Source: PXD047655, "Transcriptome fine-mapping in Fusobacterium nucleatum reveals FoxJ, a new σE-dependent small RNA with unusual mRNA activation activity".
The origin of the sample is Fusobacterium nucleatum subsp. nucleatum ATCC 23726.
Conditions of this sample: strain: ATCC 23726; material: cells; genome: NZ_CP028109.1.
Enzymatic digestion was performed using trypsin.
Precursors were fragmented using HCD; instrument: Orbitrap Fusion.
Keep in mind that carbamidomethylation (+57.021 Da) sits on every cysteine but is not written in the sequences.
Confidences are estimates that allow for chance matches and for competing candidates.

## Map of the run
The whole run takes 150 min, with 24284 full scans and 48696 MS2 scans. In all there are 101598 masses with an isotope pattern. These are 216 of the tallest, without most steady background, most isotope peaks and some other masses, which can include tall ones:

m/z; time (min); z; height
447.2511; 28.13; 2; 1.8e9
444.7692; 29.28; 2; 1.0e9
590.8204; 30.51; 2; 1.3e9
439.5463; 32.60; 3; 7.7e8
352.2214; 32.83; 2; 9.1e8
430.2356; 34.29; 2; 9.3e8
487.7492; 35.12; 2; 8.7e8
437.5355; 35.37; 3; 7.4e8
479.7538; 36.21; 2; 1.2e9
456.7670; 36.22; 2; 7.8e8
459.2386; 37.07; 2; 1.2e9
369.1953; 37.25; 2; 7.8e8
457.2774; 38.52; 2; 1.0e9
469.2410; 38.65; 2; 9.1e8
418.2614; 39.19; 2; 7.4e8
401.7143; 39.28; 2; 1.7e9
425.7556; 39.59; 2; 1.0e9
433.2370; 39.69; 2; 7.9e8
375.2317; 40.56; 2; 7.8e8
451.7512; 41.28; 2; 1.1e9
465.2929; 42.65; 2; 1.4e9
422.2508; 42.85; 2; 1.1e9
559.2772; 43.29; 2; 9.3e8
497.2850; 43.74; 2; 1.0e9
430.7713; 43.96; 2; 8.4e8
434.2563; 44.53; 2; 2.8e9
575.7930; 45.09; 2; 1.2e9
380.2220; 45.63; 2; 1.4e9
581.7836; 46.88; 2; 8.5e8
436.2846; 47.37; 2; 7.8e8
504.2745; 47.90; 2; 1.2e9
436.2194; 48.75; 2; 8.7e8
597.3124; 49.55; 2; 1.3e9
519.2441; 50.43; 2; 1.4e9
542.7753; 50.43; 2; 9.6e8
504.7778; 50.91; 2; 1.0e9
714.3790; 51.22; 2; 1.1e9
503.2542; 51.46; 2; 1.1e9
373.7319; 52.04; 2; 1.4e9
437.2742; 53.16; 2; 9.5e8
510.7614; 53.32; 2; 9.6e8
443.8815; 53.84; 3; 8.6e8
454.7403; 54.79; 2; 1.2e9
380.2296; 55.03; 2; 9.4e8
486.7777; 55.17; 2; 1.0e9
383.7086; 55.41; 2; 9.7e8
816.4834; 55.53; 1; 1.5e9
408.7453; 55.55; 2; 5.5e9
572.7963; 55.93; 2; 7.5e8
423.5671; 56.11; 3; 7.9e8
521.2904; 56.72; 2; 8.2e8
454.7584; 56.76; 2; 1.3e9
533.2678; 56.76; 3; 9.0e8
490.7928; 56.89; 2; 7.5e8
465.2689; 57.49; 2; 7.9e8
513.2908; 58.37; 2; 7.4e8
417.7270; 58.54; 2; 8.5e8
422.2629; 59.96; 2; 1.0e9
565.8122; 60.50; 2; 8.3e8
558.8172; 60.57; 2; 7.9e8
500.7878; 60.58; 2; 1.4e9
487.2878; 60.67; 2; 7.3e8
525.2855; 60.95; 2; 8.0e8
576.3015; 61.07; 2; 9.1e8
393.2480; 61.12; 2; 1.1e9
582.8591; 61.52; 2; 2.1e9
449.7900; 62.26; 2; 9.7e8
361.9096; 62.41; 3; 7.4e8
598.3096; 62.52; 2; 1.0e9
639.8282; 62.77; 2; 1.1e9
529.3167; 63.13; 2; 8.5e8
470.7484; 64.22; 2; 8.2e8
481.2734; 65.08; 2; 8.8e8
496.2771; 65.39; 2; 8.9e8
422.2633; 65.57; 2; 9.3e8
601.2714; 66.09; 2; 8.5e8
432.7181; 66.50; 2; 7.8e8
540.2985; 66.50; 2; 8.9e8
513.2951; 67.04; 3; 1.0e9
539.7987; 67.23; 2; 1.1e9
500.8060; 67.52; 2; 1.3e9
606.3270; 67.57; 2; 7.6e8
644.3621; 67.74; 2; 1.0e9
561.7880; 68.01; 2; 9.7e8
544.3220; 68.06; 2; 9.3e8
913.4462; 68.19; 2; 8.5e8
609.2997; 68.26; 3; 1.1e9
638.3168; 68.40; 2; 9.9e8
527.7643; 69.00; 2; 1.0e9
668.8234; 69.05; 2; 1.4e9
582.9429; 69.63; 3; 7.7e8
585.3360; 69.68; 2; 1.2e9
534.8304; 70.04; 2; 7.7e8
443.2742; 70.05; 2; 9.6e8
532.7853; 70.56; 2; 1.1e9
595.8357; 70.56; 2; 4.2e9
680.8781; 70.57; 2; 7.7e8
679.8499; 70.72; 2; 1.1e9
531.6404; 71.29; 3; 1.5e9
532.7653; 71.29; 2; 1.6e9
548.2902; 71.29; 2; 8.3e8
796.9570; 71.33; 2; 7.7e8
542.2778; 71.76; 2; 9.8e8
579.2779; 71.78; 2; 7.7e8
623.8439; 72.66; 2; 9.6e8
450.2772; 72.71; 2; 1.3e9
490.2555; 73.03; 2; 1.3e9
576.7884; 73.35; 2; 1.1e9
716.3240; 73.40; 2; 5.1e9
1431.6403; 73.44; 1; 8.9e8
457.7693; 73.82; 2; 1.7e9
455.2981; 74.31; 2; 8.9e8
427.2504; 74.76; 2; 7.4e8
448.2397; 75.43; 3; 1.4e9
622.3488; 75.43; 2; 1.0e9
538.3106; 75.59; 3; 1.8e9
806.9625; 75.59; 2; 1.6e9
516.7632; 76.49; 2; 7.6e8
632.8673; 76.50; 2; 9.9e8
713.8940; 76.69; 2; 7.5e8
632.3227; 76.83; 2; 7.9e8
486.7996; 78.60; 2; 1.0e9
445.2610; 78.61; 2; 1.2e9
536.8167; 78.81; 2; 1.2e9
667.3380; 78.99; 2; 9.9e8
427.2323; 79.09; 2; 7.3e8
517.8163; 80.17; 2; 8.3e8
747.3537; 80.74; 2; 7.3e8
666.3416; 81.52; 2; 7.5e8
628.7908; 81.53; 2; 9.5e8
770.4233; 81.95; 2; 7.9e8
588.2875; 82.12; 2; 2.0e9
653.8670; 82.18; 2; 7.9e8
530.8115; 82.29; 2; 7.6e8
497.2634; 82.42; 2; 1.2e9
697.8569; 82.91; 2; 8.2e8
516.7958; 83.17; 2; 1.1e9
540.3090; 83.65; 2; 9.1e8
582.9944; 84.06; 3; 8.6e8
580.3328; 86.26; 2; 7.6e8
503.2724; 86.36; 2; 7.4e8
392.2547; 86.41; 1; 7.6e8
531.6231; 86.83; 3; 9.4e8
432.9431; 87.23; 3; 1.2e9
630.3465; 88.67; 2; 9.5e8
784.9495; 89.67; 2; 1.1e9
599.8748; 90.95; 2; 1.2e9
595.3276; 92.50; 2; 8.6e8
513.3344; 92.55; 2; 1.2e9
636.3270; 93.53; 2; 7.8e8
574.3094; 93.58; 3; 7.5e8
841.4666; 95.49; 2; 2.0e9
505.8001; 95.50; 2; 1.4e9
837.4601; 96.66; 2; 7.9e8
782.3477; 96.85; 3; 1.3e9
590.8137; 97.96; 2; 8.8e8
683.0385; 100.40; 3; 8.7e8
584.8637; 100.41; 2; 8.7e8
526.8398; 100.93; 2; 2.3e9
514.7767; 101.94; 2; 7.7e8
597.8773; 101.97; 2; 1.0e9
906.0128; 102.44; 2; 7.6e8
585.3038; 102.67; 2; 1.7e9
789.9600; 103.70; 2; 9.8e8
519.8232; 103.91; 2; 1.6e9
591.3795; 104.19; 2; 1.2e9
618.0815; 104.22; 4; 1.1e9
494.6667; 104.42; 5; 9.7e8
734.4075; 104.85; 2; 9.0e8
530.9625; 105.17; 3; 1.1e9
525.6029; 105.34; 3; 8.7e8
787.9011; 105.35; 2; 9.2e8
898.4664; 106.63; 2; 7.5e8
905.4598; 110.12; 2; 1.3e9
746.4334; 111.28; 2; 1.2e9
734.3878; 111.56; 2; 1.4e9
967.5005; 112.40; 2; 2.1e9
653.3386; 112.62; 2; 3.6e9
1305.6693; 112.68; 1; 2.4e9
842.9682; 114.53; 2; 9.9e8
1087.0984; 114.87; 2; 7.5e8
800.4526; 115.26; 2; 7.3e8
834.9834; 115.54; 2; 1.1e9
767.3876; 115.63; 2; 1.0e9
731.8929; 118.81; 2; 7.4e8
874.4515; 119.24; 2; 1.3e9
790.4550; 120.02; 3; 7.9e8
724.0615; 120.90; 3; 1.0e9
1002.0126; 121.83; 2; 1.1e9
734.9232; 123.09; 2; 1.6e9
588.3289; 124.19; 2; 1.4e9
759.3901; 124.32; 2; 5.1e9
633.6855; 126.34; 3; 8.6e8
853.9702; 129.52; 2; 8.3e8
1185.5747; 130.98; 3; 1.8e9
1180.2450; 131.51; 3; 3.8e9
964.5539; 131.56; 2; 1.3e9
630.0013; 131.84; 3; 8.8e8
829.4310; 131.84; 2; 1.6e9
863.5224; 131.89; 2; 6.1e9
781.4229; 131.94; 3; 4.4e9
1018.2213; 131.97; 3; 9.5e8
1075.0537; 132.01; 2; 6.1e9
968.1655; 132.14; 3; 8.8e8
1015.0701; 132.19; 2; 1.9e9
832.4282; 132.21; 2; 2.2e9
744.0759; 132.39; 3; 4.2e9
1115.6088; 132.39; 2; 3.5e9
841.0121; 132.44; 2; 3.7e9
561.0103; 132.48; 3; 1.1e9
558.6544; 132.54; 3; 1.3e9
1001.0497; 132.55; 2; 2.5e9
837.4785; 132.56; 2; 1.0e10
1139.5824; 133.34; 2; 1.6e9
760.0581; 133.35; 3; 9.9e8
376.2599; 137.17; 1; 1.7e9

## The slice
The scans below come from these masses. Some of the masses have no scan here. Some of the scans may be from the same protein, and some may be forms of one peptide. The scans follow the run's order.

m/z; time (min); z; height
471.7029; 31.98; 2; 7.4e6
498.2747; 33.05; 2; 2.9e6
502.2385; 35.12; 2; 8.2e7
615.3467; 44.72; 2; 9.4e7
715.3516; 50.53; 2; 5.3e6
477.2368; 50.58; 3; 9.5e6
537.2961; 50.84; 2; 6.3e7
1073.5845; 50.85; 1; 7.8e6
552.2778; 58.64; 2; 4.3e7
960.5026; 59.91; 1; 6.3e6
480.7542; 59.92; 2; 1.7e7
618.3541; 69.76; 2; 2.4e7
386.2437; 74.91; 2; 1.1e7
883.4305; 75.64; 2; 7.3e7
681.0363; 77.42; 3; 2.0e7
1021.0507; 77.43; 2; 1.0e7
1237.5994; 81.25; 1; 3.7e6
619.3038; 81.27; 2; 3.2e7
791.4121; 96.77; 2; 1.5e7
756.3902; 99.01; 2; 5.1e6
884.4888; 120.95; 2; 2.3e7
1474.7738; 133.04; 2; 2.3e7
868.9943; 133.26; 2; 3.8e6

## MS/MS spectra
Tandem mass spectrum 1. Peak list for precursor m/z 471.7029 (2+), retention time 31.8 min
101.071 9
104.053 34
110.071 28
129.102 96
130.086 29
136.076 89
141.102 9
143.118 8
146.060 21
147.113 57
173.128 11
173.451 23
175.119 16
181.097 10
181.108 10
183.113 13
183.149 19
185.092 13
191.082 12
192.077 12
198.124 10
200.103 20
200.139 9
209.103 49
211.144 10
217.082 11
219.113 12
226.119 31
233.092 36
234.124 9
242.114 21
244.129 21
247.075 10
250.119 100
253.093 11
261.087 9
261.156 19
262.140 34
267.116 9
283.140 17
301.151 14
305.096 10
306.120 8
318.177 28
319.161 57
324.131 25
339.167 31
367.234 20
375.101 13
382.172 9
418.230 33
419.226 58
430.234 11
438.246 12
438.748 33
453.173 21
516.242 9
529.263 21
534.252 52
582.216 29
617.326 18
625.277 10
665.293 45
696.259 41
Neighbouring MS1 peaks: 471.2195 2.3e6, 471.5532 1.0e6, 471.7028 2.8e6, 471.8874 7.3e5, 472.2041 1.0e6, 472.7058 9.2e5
Ions assigned: 147.113 (y1 +K), 261.156 (y2 +N), 318.177 (y3 +G), 419.226 (y4 +T), 534.252 (y5 +D), 665.293 (y6 +M), 129.102 (y1-H2O), 130.086 (y1-NH3), 244.129 (y2-NH3), 301.151 (y3-NH3), 516.242 (y5-H2O), 261.087 (b2-NH3), 250.119 (a2), 104.053 (immonium M), 136.076 (immonium Y)
Proposed peptide: NYMDTGNK (prob. 99%)
Looks chimeric with: AHDEENVAQVGDK [z=3] - 209.103 (b2), 262.140 (y2), 319.161 (y3), 324.131 (b3), 418.230 (y4), 453.173 (b4), 582.216 (b5), 617.326 (y6), 696.259 (b6)

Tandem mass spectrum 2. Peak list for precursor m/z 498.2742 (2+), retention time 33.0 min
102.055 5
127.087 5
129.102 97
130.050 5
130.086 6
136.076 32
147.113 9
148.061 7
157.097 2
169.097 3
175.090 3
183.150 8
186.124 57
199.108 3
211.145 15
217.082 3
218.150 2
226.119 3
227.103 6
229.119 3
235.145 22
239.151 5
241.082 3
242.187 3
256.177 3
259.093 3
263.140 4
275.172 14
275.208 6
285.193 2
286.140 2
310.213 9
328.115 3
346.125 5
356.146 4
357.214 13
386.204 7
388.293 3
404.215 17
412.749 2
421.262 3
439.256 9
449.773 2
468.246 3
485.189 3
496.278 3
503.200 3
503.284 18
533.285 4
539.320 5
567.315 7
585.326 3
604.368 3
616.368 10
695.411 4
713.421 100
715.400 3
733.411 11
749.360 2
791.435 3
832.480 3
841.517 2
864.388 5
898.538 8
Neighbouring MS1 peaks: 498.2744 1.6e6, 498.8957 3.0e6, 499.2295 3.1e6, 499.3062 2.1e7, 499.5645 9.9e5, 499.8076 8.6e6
Ions assigned: 147.113 (y1 +K), 275.208 (y2 +K), 388.293 (y3 +L), 604.368 (y5 +SE), 733.411 (y6 +E), 832.480 (y7 +V), 263.140 (b2 +YV), 129.102 (y1-H2O), 130.086 (y1-NH3), 715.400 (y6-H2O), 235.145 (a2), 102.055 (immonium E), 136.076 (immonium Y)
Proposed peptide: YVESELKK (prob. 99%)
Looks chimeric with: VRYNTDDKPEEE [z=3] - 148.061 (y1), 256.177 (b2), 503.200 (y4), 533.285 (b4), 749.360 (b6), 864.388 (b7)

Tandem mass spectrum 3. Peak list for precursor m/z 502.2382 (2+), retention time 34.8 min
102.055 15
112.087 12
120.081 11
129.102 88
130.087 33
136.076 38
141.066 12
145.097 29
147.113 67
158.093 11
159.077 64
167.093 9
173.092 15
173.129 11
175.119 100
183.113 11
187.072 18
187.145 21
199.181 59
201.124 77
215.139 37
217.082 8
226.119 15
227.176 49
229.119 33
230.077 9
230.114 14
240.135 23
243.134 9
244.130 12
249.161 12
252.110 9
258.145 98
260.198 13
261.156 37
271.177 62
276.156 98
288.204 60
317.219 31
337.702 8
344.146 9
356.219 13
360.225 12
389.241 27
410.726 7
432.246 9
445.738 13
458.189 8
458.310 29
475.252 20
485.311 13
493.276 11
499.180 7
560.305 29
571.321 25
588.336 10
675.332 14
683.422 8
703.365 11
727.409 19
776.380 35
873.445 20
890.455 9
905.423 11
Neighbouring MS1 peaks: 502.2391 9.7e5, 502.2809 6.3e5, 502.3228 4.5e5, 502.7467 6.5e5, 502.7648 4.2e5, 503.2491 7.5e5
Ions assigned: 147.113 (y1 +K), 261.156 (y2 +N), 360.225 (y3 +V), 475.252 (y4 +D), 588.336 (y5 +I), 703.365 (y6 +D), 187.072 (b2 +DA), 129.102 (y1-H2O), 130.087 (y1-NH3), 244.130 (y2-NH3), 159.077 (a2)
Proposed peptide: DANDIDVNK (prob. 99%)

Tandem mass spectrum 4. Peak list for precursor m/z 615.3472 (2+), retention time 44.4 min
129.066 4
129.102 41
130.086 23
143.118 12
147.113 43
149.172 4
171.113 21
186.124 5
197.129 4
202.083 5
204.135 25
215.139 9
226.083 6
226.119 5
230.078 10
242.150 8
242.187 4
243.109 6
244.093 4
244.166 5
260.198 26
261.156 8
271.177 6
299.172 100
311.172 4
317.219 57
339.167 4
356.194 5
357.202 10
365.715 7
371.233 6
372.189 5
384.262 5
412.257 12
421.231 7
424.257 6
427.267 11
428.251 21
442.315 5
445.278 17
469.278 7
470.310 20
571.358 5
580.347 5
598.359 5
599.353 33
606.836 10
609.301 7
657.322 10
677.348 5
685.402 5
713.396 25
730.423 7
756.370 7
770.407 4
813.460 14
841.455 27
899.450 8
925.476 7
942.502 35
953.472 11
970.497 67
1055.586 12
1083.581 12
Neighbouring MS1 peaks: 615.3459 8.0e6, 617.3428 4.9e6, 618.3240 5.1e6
Ions assigned: 147.113 (y1 +K), 260.198 (y2 +L), 470.310 (b4), 599.353 (b5 +E), 713.396 (b6 +N), 357.202 (b6²⁺), 841.455 (b7 +Q), 421.231 (b7²⁺), 970.497 (b8 +E), 1083.581 (b9 +L), 129.102 (y1-H2O), 130.086 (y1-NH3), 242.187 (y2-H2O), 371.233 (y3-H2O), 1055.586 (y9-H2O), 953.472 (b8-NH3), 442.315 (a4), 571.358 (a5), 685.402 (a6), 813.460 (a7), 942.502 (a8), 606.836 (prec-NH3²⁺), 197.129 (int LT-H2O), 215.139 (int LT), 226.083 (int EN-H2O), 243.109 (int NQ), 244.093 (int EN)
Proposed peptide: RLTVENQELK (prob. 99%)

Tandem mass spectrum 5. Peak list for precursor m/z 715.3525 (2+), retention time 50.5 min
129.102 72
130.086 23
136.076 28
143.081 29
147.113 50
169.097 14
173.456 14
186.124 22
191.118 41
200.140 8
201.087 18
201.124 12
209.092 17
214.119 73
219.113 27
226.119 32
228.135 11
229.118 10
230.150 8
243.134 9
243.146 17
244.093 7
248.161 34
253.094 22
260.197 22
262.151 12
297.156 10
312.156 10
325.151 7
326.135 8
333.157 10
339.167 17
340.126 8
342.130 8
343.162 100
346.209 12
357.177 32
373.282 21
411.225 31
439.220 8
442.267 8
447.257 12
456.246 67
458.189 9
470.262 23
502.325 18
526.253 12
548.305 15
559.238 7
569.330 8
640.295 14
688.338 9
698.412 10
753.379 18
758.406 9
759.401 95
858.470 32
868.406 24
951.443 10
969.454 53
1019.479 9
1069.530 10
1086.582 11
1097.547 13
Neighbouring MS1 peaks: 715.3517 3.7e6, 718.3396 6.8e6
Ions assigned: 147.113 (y1 +K), 248.161 (y2 +T), 411.225 (y3 +Y), 526.253 (y4 +D), 640.295 (y5 +N), 753.379 (y6 +L), 868.406 (y7 +D), 969.454 (y8 +T), 1097.547 (y9 +K), 219.113 (b2 +FA), 333.157 (b3 +N), 339.167 (b6²⁺ +KTD), 1019.479 (b9 +LND), 129.102 (y1-H2O), 130.086 (y1-NH3), 230.150 (y2-H2O), 951.443 (y8-H2O), 191.118 (a2), 458.189 (int DLND), 136.076 (immonium Y)
Proposed peptide: FANKTDLNDYTK (prob. 98%)
Looks chimeric with: AAAENIVPNTTGAAK [z=2] - 143.081 (b2), 214.119 (b3), 343.162 (b4), 346.209 (y4), 447.257 (y5), 548.305 (y6), 759.401 (y8), 858.470 (y9)

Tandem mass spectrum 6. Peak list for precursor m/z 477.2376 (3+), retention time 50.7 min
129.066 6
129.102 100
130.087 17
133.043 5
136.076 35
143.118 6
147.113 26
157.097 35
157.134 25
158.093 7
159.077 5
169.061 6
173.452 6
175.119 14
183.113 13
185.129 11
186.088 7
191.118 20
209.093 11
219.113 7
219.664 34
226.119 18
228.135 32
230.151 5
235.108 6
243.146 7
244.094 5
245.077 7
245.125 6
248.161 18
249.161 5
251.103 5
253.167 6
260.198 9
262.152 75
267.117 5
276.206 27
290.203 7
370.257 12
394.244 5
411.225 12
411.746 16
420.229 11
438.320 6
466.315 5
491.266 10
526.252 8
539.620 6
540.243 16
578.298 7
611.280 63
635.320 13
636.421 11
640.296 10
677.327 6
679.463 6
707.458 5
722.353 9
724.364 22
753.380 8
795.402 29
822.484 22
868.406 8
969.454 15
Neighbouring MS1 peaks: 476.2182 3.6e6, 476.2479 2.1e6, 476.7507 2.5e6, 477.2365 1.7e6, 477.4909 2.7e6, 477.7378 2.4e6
The same neutral mass as scan 5, in a different charge state and at about the same time. The peaks in common include that scan's y1, y2, y3, y4, y5, y6, y7 and y8.
Ions assigned: 147.113 (y1 +K), 248.161 (y2 +T), 411.225 (y3 +Y), 526.252 (y4 +D), 640.296 (y5 +N), 753.380 (y6 +L), 868.406 (y7 +D), 969.454 (y8 +T), 219.113 (b2 +FA), 677.327 (b6), 129.102 (y1-H2O), 130.087 (y1-NH3), 230.151 (y2-H2O), 191.118 (a2), 136.076 (immonium Y)
Proposed peptide: FANKTDLNDYTK (prob. 95%)
Looks chimeric with: GVAIAYDSR [z=2] - 157.097 (b2), 175.119 (y1), 228.135 (b3), 262.152 (y2), 540.243 (y4), 611.280 (y5), 724.364 (y6), 795.402 (y7)

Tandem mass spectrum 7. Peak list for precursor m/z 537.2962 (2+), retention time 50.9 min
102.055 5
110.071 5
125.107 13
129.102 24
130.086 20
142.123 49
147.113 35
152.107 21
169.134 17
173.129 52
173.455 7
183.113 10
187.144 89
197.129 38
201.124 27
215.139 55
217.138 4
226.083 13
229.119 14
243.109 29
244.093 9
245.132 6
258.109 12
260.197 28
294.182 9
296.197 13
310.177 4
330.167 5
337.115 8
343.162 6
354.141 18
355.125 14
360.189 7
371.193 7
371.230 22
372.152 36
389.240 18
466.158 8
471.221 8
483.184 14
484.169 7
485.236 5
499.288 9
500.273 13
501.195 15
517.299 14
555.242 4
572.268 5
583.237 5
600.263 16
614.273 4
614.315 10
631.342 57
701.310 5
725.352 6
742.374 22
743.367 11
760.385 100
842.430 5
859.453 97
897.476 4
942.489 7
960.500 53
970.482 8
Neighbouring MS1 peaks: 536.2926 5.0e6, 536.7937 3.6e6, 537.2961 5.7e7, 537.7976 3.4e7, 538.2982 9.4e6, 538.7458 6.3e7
Ions assigned: 147.113 (y1 +K), 260.197 (y2 +L), 389.240 (y3 +E), 517.299 (y4 +Q), 631.342 (y5 +N), 760.385 (y6 +E), 859.453 (y7 +V), 960.500 (y8 +T), 215.139 (b2 +LT), 129.102 (y1-H2O), 130.086 (y1-NH3), 371.230 (y3-H2O), 499.288 (y4-H2O), 500.273 (y4-NH3), 614.315 (y5-NH3), 742.374 (y6-H2O), 842.430 (y7-NH3), 942.489 (y8-H2O), 197.129 (b2-H2O), 296.197 (b3-H2O), 187.144 (a2), 173.129 (int TV-CO), 183.113 (int TV-H2O), 201.124 (int TV), 226.083 (int EN-H2O), 229.119 (int VE), 243.109 (int NQ), 244.093 (int EN), 258.109 (int QE), 330.167 (int TVE), 343.162 (int VEN), 354.141 (int ENQ-H2O), 371.193 (int QEL), 372.152 (int ENQ), 471.221 (int VENQ), 485.236 (int NQEL), 501.195 (int ENQE), 102.055 (immonium E)
Proposed peptide: LTVENQELK (prob. 99%)

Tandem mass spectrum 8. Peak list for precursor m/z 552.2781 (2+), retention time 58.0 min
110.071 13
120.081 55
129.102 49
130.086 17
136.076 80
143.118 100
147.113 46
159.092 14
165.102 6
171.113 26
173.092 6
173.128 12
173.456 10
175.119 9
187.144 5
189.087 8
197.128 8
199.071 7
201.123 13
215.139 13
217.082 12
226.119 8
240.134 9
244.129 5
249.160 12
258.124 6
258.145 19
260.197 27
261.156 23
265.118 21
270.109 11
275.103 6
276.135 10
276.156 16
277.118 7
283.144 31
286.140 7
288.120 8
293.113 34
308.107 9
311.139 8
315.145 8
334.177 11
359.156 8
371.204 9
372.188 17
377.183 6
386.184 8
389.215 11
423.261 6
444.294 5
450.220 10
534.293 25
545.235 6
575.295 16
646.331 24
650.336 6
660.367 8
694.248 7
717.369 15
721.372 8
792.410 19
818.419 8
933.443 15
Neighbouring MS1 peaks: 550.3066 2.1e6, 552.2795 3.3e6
Ions assigned: 147.113 (y1 +K), 261.156 (y2 +N), 389.215 (y3 +Q), 575.295 (y4 +W), 646.331 (y5 +A), 717.369 (y6 +A), 818.419 (y7 +T), 933.443 (y8 +D), 171.113 (b2 +GI), 286.140 (b3 +D), 129.102 (y1-H2O), 130.086 (y1-NH3), 244.129 (y2-NH3), 371.204 (y3-H2O), 372.188 (y3-NH3), 143.118 (a2), 258.145 (a3), 270.109 (int DTA-H2O), 288.120 (int DTA), 359.156 (int DTAA), 386.184 (int AWQ), 159.092 (immonium W)
Proposed peptide: GIDTAAWQNK (prob. 99%)

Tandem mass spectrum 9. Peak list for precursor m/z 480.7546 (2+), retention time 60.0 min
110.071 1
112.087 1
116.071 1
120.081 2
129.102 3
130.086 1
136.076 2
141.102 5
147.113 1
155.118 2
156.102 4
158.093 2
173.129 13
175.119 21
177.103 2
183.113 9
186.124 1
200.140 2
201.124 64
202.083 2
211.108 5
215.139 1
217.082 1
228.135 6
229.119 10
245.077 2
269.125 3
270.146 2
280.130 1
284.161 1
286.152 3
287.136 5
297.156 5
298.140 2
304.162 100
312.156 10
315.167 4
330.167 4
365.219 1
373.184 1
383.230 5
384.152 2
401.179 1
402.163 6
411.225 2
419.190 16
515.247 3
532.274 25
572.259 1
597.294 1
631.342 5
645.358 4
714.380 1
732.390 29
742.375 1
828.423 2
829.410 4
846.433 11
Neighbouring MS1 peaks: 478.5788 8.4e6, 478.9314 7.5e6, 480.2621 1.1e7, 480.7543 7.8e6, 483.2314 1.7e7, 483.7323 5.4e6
Ions assigned: 175.119 (y1 +R), 419.190 (y3 +ED), 532.274 (y4 +I), 645.358 (y5 +I), 158.093 (y1-NH3), 401.179 (y3-H2O), 402.163 (y3-NH3), 515.247 (y4-NH3), 298.140 (b3-H2O), 411.225 (b4-H2O), 112.087 (immonium R-NH3)
Proposed peptide: DSLIIEDR (prob. 85%)

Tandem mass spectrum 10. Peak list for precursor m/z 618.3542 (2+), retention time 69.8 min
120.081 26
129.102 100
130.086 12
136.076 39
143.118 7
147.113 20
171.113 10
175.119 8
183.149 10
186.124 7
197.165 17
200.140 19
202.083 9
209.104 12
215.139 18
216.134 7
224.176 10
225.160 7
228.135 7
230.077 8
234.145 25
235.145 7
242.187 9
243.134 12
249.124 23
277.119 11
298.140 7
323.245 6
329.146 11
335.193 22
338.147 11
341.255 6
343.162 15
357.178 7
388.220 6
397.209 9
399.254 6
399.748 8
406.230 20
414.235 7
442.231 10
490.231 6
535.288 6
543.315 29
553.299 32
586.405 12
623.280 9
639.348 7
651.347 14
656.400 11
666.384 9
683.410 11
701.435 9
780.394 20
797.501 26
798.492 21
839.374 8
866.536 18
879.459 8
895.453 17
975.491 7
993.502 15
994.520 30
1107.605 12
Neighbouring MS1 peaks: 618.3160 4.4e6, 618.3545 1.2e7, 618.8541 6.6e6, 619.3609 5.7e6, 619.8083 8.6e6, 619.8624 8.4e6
Ions assigned: 147.113 (y1 +K), 234.145 (y2 +S), 335.193 (y3 +T), 406.230 (y4 +A), 553.299 (y5 +F), 666.384 (y6 +I), 895.453 (y8 +DN), 994.520 (y9 +V), 1107.605 (y10 +L), 242.187 (b2 +KL), 341.255 (b3 +V), 683.410 (b6 +DNI), 129.102 (y1-H2O), 130.086 (y1-NH3), 216.134 (y2-H2O), 388.220 (y4-H2O), 535.288 (y5-H2O), 224.176 (b2-H2O), 225.160 (b2-NH3), 323.245 (b3-H2O), 329.146 (int VDN), 343.162 (int DNI), 442.231 (int LVDN), 490.231 (int DNIF), 120.081 (immonium F)
Proposed peptide: KLVDNIFATSK (prob. 99%)

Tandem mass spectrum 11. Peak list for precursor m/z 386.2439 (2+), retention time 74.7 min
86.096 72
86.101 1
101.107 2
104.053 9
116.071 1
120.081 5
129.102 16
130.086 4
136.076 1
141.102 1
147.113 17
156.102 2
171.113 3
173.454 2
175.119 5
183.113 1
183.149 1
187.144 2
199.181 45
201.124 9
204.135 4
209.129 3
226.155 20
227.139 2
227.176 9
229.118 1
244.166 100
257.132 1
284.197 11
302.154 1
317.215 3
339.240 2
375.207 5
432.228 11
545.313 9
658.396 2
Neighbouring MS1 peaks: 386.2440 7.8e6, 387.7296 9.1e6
Ions assigned: 147.113 (y1 +K), 244.166 (y2 +P), 375.207 (y3 +M), 432.228 (y4 +G), 545.313 (y5 +I), 658.396 (y6 +L), 227.176 (b2 +LL), 129.102 (y1-H2O), 130.086 (y1-NH3), 226.155 (y2-H2O), 227.139 (y2-NH3), 199.181 (a2), 171.113 (int IG), 284.197 (int LIG), 302.154 (int IGM), 86.096 (immonium L/I), 101.107 (immonium K), 104.053 (immonium M)
Proposed peptide: LLIGMPK (prob. 99%)

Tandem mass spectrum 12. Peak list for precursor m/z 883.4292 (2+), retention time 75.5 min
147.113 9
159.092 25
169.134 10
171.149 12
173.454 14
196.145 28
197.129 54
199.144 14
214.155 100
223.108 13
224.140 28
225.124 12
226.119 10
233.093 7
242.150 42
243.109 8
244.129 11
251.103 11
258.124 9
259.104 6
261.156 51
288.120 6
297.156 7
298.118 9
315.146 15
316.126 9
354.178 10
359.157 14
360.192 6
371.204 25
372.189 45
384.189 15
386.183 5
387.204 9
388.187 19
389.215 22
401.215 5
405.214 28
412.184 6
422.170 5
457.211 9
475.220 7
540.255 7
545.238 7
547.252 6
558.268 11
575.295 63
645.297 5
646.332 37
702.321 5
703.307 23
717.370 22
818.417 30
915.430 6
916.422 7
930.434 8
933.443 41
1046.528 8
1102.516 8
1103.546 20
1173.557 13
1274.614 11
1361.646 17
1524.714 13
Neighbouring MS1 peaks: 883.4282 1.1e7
Relative to scan 8, the neutral mass is about 662.30 Da heavier. Recurring here: scan 8's y1, y2, y3, y4, y5, y6, y7 and y8.
Ions assigned: 147.113 (y1 +K), 261.156 (y2 +N), 389.215 (y3 +Q), 575.295 (y4 +W), 646.332 (y5 +A), 717.370 (y6 +A), 818.417 (y7 +T), 933.443 (y8 +D), 1046.528 (y9 +I), 1103.546 (y10 +G), 1274.614 (y12 +GN), 1361.646 (y13 +S), 1524.714 (y14 +Y), 242.150 (b2 +QL), 405.214 (b3 +Y), 244.129 (y2-NH3), 371.204 (y3-H2O), 372.189 (y3-NH3), 558.268 (y4-NH3), 915.430 (y8-H2O), 916.422 (y8-NH3), 224.140 (b2-H2O), 225.124 (b2-NH3), 387.204 (b3-H2O), 388.187 (b3-NH3), 475.220 (b4-NH3), 645.297 (b6-H2O), 702.321 (b7-H2O), 703.307 (b7-NH3), 930.434 (b9-H2O), 1102.516 (b11-H2O), 1173.557 (b12-H2O), 214.155 (a2), 223.108 (int YS-CO), 233.093 (int YS-H2O), 243.109 (int QN), 251.103 (int YS), 258.124 (int AW), 259.104 (int SGN), 288.120 (int DTA), 315.146 (int WQ), 316.126 (int SGNG), 359.157 (int DTAA), 386.183 (int AWQ), 422.170 (int YSGN), 159.092 (immonium W)
Proposed peptide: QLYSGNGIDTAAWQNK (prob. 99%)

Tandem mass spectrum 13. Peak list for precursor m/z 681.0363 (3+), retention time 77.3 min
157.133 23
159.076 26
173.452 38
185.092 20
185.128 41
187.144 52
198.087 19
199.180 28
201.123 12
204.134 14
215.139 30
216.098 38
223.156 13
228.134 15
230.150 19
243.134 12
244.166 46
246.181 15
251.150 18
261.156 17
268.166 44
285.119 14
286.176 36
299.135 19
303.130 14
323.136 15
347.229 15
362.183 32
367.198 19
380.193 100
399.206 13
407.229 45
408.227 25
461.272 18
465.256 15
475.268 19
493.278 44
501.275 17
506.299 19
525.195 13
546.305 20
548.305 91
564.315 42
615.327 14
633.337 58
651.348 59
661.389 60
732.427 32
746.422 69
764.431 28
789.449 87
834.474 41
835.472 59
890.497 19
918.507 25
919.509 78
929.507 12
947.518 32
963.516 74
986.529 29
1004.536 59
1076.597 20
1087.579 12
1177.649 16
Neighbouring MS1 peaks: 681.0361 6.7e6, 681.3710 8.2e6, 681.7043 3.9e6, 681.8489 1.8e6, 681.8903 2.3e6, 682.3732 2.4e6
Ions assigned: 246.181 (y2 +VK), 347.229 (y3 +T), 461.272 (y4 +N), 548.305 (y5 +S), 661.389 (y6 +I), 732.427 (y7 +A), 789.449 (y8 +G), 890.497 (y9 +T), 947.518 (y10 +G), 1004.536 (y11 +G), 243.134 (b2 +EL), 380.193 (b3 +H), 493.278 (b4 +I), 564.315 (b5 +A), 651.348 (b6 +S), 764.431 (b7 +I), 835.472 (b8 +A), 929.507 (y10-H2O), 465.256 (y10-H2O²⁺), 986.529 (y11-H2O), 1087.579 (y12-H2O), 362.183 (b3-H2O), 475.268 (b4-H2O), 546.305 (b5-H2O), 633.337 (b6-H2O), 746.422 (b7-H2O), 918.507 (b9-H2O), 215.139 (a2), 157.133 (int IA-CO), 159.076 (int AS), 185.128 (int IA), 198.087 (int NT-H2O), 201.123 (int SI), 216.098 (int NT), 223.156 (int LH-CO), 251.150 (int LH), 268.166 (int IAT-H2O), 285.119 (int SNT-H2O), 286.176 (int IAT), 303.130 (int SNT)
Proposed peptide: ELHIASIATTGGTGAISNTVK (prob. 99%)

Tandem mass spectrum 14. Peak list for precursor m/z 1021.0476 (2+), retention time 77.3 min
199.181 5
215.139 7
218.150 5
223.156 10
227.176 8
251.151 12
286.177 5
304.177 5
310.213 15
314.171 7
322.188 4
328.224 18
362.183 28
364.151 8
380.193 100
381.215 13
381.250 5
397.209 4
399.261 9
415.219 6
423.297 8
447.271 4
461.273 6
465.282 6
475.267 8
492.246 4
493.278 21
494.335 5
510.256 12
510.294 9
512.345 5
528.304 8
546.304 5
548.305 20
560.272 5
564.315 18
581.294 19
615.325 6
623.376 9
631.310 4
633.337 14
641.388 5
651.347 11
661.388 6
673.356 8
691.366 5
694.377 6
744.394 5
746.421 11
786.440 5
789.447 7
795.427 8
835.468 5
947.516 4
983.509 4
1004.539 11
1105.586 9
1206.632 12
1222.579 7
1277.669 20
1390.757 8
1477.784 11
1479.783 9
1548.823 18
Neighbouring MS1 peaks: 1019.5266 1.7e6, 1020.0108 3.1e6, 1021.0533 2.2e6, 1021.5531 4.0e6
The same neutral mass as scan 13, in a different charge state and at about the same time. Recurring here: scan 13's b6, b8, y4, y5, y6, y8, y10 and y11.
Ions assigned: 461.273 (y4), 548.305 (y5 +S), 661.388 (y6 +I), 789.447 (y8 +GA), 947.516 (y10 +GT), 1004.539 (y11 +G), 1105.586 (y12 +T), 1206.632 (y13 +T), 1277.669 (y14 +A), 1390.757 (y15 +I), 1477.784 (y16 +S), 1548.823 (y17 +A), 380.193 (b3 +ELH), 493.278 (b4 +I), 564.315 (b5 +A), 651.347 (b6 +S), 835.468 (b8 +IA), 362.183 (b3-H2O), 475.267 (b4-H2O), 546.304 (b5-H2O), 633.337 (b6-H2O), 746.421 (b7-H2O), 215.139 (a2), 465.282 (a4), 223.156 (int LH-CO), 251.151 (int LH), 286.177 (int IAT), 322.188 (int HIA)
Proposed peptide: ELHIASIATTGGTGAISNTVK (prob. 99%)

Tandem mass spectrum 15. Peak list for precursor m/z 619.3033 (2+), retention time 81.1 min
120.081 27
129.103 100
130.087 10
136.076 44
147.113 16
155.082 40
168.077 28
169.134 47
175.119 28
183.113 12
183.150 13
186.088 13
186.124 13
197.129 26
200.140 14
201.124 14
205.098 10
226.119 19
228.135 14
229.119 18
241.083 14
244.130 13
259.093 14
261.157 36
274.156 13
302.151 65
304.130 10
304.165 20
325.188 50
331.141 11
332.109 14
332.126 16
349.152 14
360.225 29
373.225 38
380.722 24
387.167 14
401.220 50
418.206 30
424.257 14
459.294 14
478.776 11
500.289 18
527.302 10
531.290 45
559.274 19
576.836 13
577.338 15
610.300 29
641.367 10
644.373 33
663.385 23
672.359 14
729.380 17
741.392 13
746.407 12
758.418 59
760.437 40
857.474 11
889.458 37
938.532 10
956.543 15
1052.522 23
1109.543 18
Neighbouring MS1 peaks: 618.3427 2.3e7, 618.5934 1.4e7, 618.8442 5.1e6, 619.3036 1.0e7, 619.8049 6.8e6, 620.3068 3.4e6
Ions assigned: 175.119 (y1 +R), 304.165 (y2 +E), 418.206 (y3 +N), 531.290 (y4 +L), 644.373 (y5 +L), 758.418 (y6 +N), 889.458 (y7 +M), 1052.522 (y8 +Y), 1109.543 (y9 +G), 186.088 (b2 +QG), 349.152 (b3 +Y), 741.392 (y6-NH3), 168.077 (b2-H2O), 331.141 (b3-H2O), 332.126 (b3-NH3), 610.300 (prec-H2O²⁺), 136.076 (immonium Y)
Proposed peptide: QGYMNLLNER (prob. 99%)
Looks chimeric with: KVSEDIGKVPVQVEEAPGFVVNK [z=4] - 147.113 (y1), 261.157 (y2), 360.225 (y3), 459.294 (y4), 559.274 (b5), 663.385 (y6), 672.359 (b6), 729.380 (b7), 760.437 (y7), 857.474 (b8), 956.543 (b9)

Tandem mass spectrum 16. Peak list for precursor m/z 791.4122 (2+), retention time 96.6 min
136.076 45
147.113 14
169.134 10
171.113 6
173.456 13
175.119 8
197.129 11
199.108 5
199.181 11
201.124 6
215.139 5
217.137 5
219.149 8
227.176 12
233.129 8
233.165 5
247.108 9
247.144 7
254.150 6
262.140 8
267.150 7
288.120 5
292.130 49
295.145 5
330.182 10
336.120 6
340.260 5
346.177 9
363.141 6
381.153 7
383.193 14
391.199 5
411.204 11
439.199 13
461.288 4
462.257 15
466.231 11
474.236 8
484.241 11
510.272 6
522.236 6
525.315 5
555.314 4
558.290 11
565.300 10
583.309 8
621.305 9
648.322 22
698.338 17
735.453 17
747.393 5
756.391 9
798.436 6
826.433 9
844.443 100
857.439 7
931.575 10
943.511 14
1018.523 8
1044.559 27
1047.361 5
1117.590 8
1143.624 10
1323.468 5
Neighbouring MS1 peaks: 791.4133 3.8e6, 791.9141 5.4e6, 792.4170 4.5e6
Ions assigned: 147.113 (y1 +K), 262.140 (y2 +D), 462.257 (y4 +TV), 648.322 (y6 +GE), 747.393 (y7 +V), 844.443 (y8 +P), 943.511 (y9 +V), 1044.559 (y10 +T), 1143.624 (y11 +V), 292.130 (b3 +SGF), 439.199 (b4 +F), 826.433 (y8-H2O), 621.305 (b6-H2O), 411.204 (a4), 254.150 (int PVG), 288.120 (int GET), 383.193 (int PVGE), 484.241 (int PVGET), 583.309 (int PVGETV)
Proposed peptide: SGFFVTVPVGETVDK (prob. 99%)

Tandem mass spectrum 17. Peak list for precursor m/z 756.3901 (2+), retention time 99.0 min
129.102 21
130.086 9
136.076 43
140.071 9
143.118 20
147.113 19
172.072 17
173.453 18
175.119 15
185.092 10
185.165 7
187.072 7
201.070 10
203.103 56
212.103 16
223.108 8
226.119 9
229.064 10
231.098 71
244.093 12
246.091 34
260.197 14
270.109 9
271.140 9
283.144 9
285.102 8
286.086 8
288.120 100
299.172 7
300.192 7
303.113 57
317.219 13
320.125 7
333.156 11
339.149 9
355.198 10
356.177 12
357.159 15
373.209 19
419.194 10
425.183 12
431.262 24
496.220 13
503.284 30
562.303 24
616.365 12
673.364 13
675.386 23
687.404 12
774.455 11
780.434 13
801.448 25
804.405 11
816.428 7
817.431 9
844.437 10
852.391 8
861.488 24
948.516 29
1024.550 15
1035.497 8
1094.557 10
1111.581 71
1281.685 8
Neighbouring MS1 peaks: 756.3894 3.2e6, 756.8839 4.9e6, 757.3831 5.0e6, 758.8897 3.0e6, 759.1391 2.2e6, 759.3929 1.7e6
Ions assigned: 147.113 (y1 +K), 260.197 (y2 +L), 503.284 (y4 +NE), 616.365 (y5 +I), 687.404 (y6 +A), 801.448 (y7 +N), 948.516 (y8 +F), 1111.581 (y9 +Y), 1281.685 (y11 +GI), 231.098 (b2 +TE), 288.120 (b3 +G), 129.102 (y1-H2O), 130.086 (y1-NH3), 1094.557 (y9-NH3), 270.109 (b3-H2O), 203.103 (a2), 187.072 (int EG), 244.093 (int NE), 299.172 (int NAI), 333.156 (int FNA), 425.183 (int YFN), 496.220 (int YFNA), 136.076 (immonium Y)
Proposed peptide: TEGIYFNAINELK (prob. 99%)
Looks chimeric with: MNGVSYSVLMNGLK [z=2] - 246.091 (b2), 303.113 (b3), 317.219 (y3), 431.262 (y4), 562.303 (y5), 675.386 (y6), 774.455 (y7), 861.488 (y8), 1024.550 (y9)

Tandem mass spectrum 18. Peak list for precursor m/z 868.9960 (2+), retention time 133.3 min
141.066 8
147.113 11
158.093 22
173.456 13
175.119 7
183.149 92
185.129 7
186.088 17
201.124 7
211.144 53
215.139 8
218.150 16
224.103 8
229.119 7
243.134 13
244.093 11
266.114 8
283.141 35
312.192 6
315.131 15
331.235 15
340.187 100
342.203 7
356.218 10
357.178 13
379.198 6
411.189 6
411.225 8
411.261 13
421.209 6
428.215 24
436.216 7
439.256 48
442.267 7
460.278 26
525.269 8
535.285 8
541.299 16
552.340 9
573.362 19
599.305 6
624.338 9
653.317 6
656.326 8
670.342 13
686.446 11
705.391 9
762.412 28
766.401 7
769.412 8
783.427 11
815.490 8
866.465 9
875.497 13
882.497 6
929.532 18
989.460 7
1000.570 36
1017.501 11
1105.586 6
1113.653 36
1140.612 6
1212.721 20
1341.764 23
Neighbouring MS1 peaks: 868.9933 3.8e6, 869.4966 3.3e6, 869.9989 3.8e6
Ions assigned: 147.113 (y1 +K), 218.150 (y2 +A), 331.235 (y3 +L), 460.278 (y4 +E), 573.362 (y5 +I), 686.446 (y6 +I), 815.490 (y7 +E), 929.532 (y8 +N), 1000.570 (y9 +A), 1113.653 (y10 +I), 1212.721 (y11 +V), 1341.764 (y12 +E), 186.088 (b2 +NA), 283.141 (b3 +P), 525.269 (b5 +IE), 624.338 (b6 +V), 201.124 (y2-NH3), 442.267 (y4-H2O), 266.114 (b3-NH3), 379.198 (b4-NH3), 158.093 (a2), 315.131 (int ANE), 340.187 (int PIE), 342.203 (int IEV), 356.218 (int EII), 357.178 (int NEI), 411.225 (int APIE), 428.215 (int IANE), 439.256 (int PIEV), 552.340 (int PIEVI)
Proposed peptide: NAPIEVIANEIIELAK (prob. 99%)

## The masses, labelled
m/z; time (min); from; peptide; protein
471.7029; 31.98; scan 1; NYMDTGNK; Aminotransferase (D5RC12)
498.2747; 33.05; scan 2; YVESELKK; Abortive phage resistance protein (D5REN1)
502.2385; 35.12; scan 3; DANDIDVNK; Hep/Hag repeat protein (D5RAW6)
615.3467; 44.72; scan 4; RLTVENQELK; Hep/Hag repeat protein (D5RAW6)
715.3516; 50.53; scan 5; FANKTDLNDYTK; Hep/Hag repeat protein (D5RAW6)
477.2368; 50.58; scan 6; FANKTDLNDYTK; Hep/Hag repeat protein (D5RAW6)
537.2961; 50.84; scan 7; LTVENQELK; Hep/Hag repeat protein (D5RAW6)
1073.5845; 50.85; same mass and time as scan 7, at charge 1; LTVENQELK; Hep/Hag repeat protein (D5RAW6)
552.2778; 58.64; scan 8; GIDTAAWQNK; Hep/Hag repeat protein (D5RAW6)
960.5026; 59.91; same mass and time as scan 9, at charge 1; DSLIIEDR; -
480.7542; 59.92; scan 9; DSLIIEDR; -
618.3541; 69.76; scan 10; KLVDNIFATSK; Aminotransferase (D5RC12)
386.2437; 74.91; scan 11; LLIGMPK; Aminotransferase (D5RC12)
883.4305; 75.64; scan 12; QLYSGNGIDTAAWQNK; Hep/Hag repeat protein (D5RAW6)
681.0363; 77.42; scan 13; ELHIASIATTGGTGAISNTVK; Aminotransferase (D5RC12)
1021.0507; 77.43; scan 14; ELHIASIATTGGTGAISNTVK; Aminotransferase (D5RC12)
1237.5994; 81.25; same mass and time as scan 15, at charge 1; QGYMNLLNER; Aminotransferase (D5RC12)
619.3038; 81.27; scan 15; QGYMNLLNER; Aminotransferase (D5RC12)
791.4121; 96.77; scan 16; SGFFVTVPVGETVDK; Aminotransferase (D5RC12)
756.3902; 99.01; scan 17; TEGIYFNAINELK; Abortive phage resistance protein (D5REN1)
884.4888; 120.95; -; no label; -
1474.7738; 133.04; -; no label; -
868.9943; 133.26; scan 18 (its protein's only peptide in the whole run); NAPIEVIANEIIELAK; nusB (rests on one peptide)

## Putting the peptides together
- Scans 1, 10, 11, 13, 14, 15 and 16: 6 peptides of Aminotransferase (HMPREF0397_0747, D5RC12). These scans cover residues 10-20, 99-127, 241-247, 325-334 and 354-368 of its 415 residues.
- Scans 2 and 17: 2 peptides of Abortive phage resistance protein (HMPREF0397_1666, D5REN1). These scans cover residues 32-44 and 254-261 of its 314 residues.
- Scans 3, 4, 5, 6, 7, 8 and 12: 6 peptides of Hep/Hag repeat protein (HMPREF0397_0351, D5RAW6). These scans cover residues 247-262, 273-281, 310-321 and 466-475 of its 492 residues.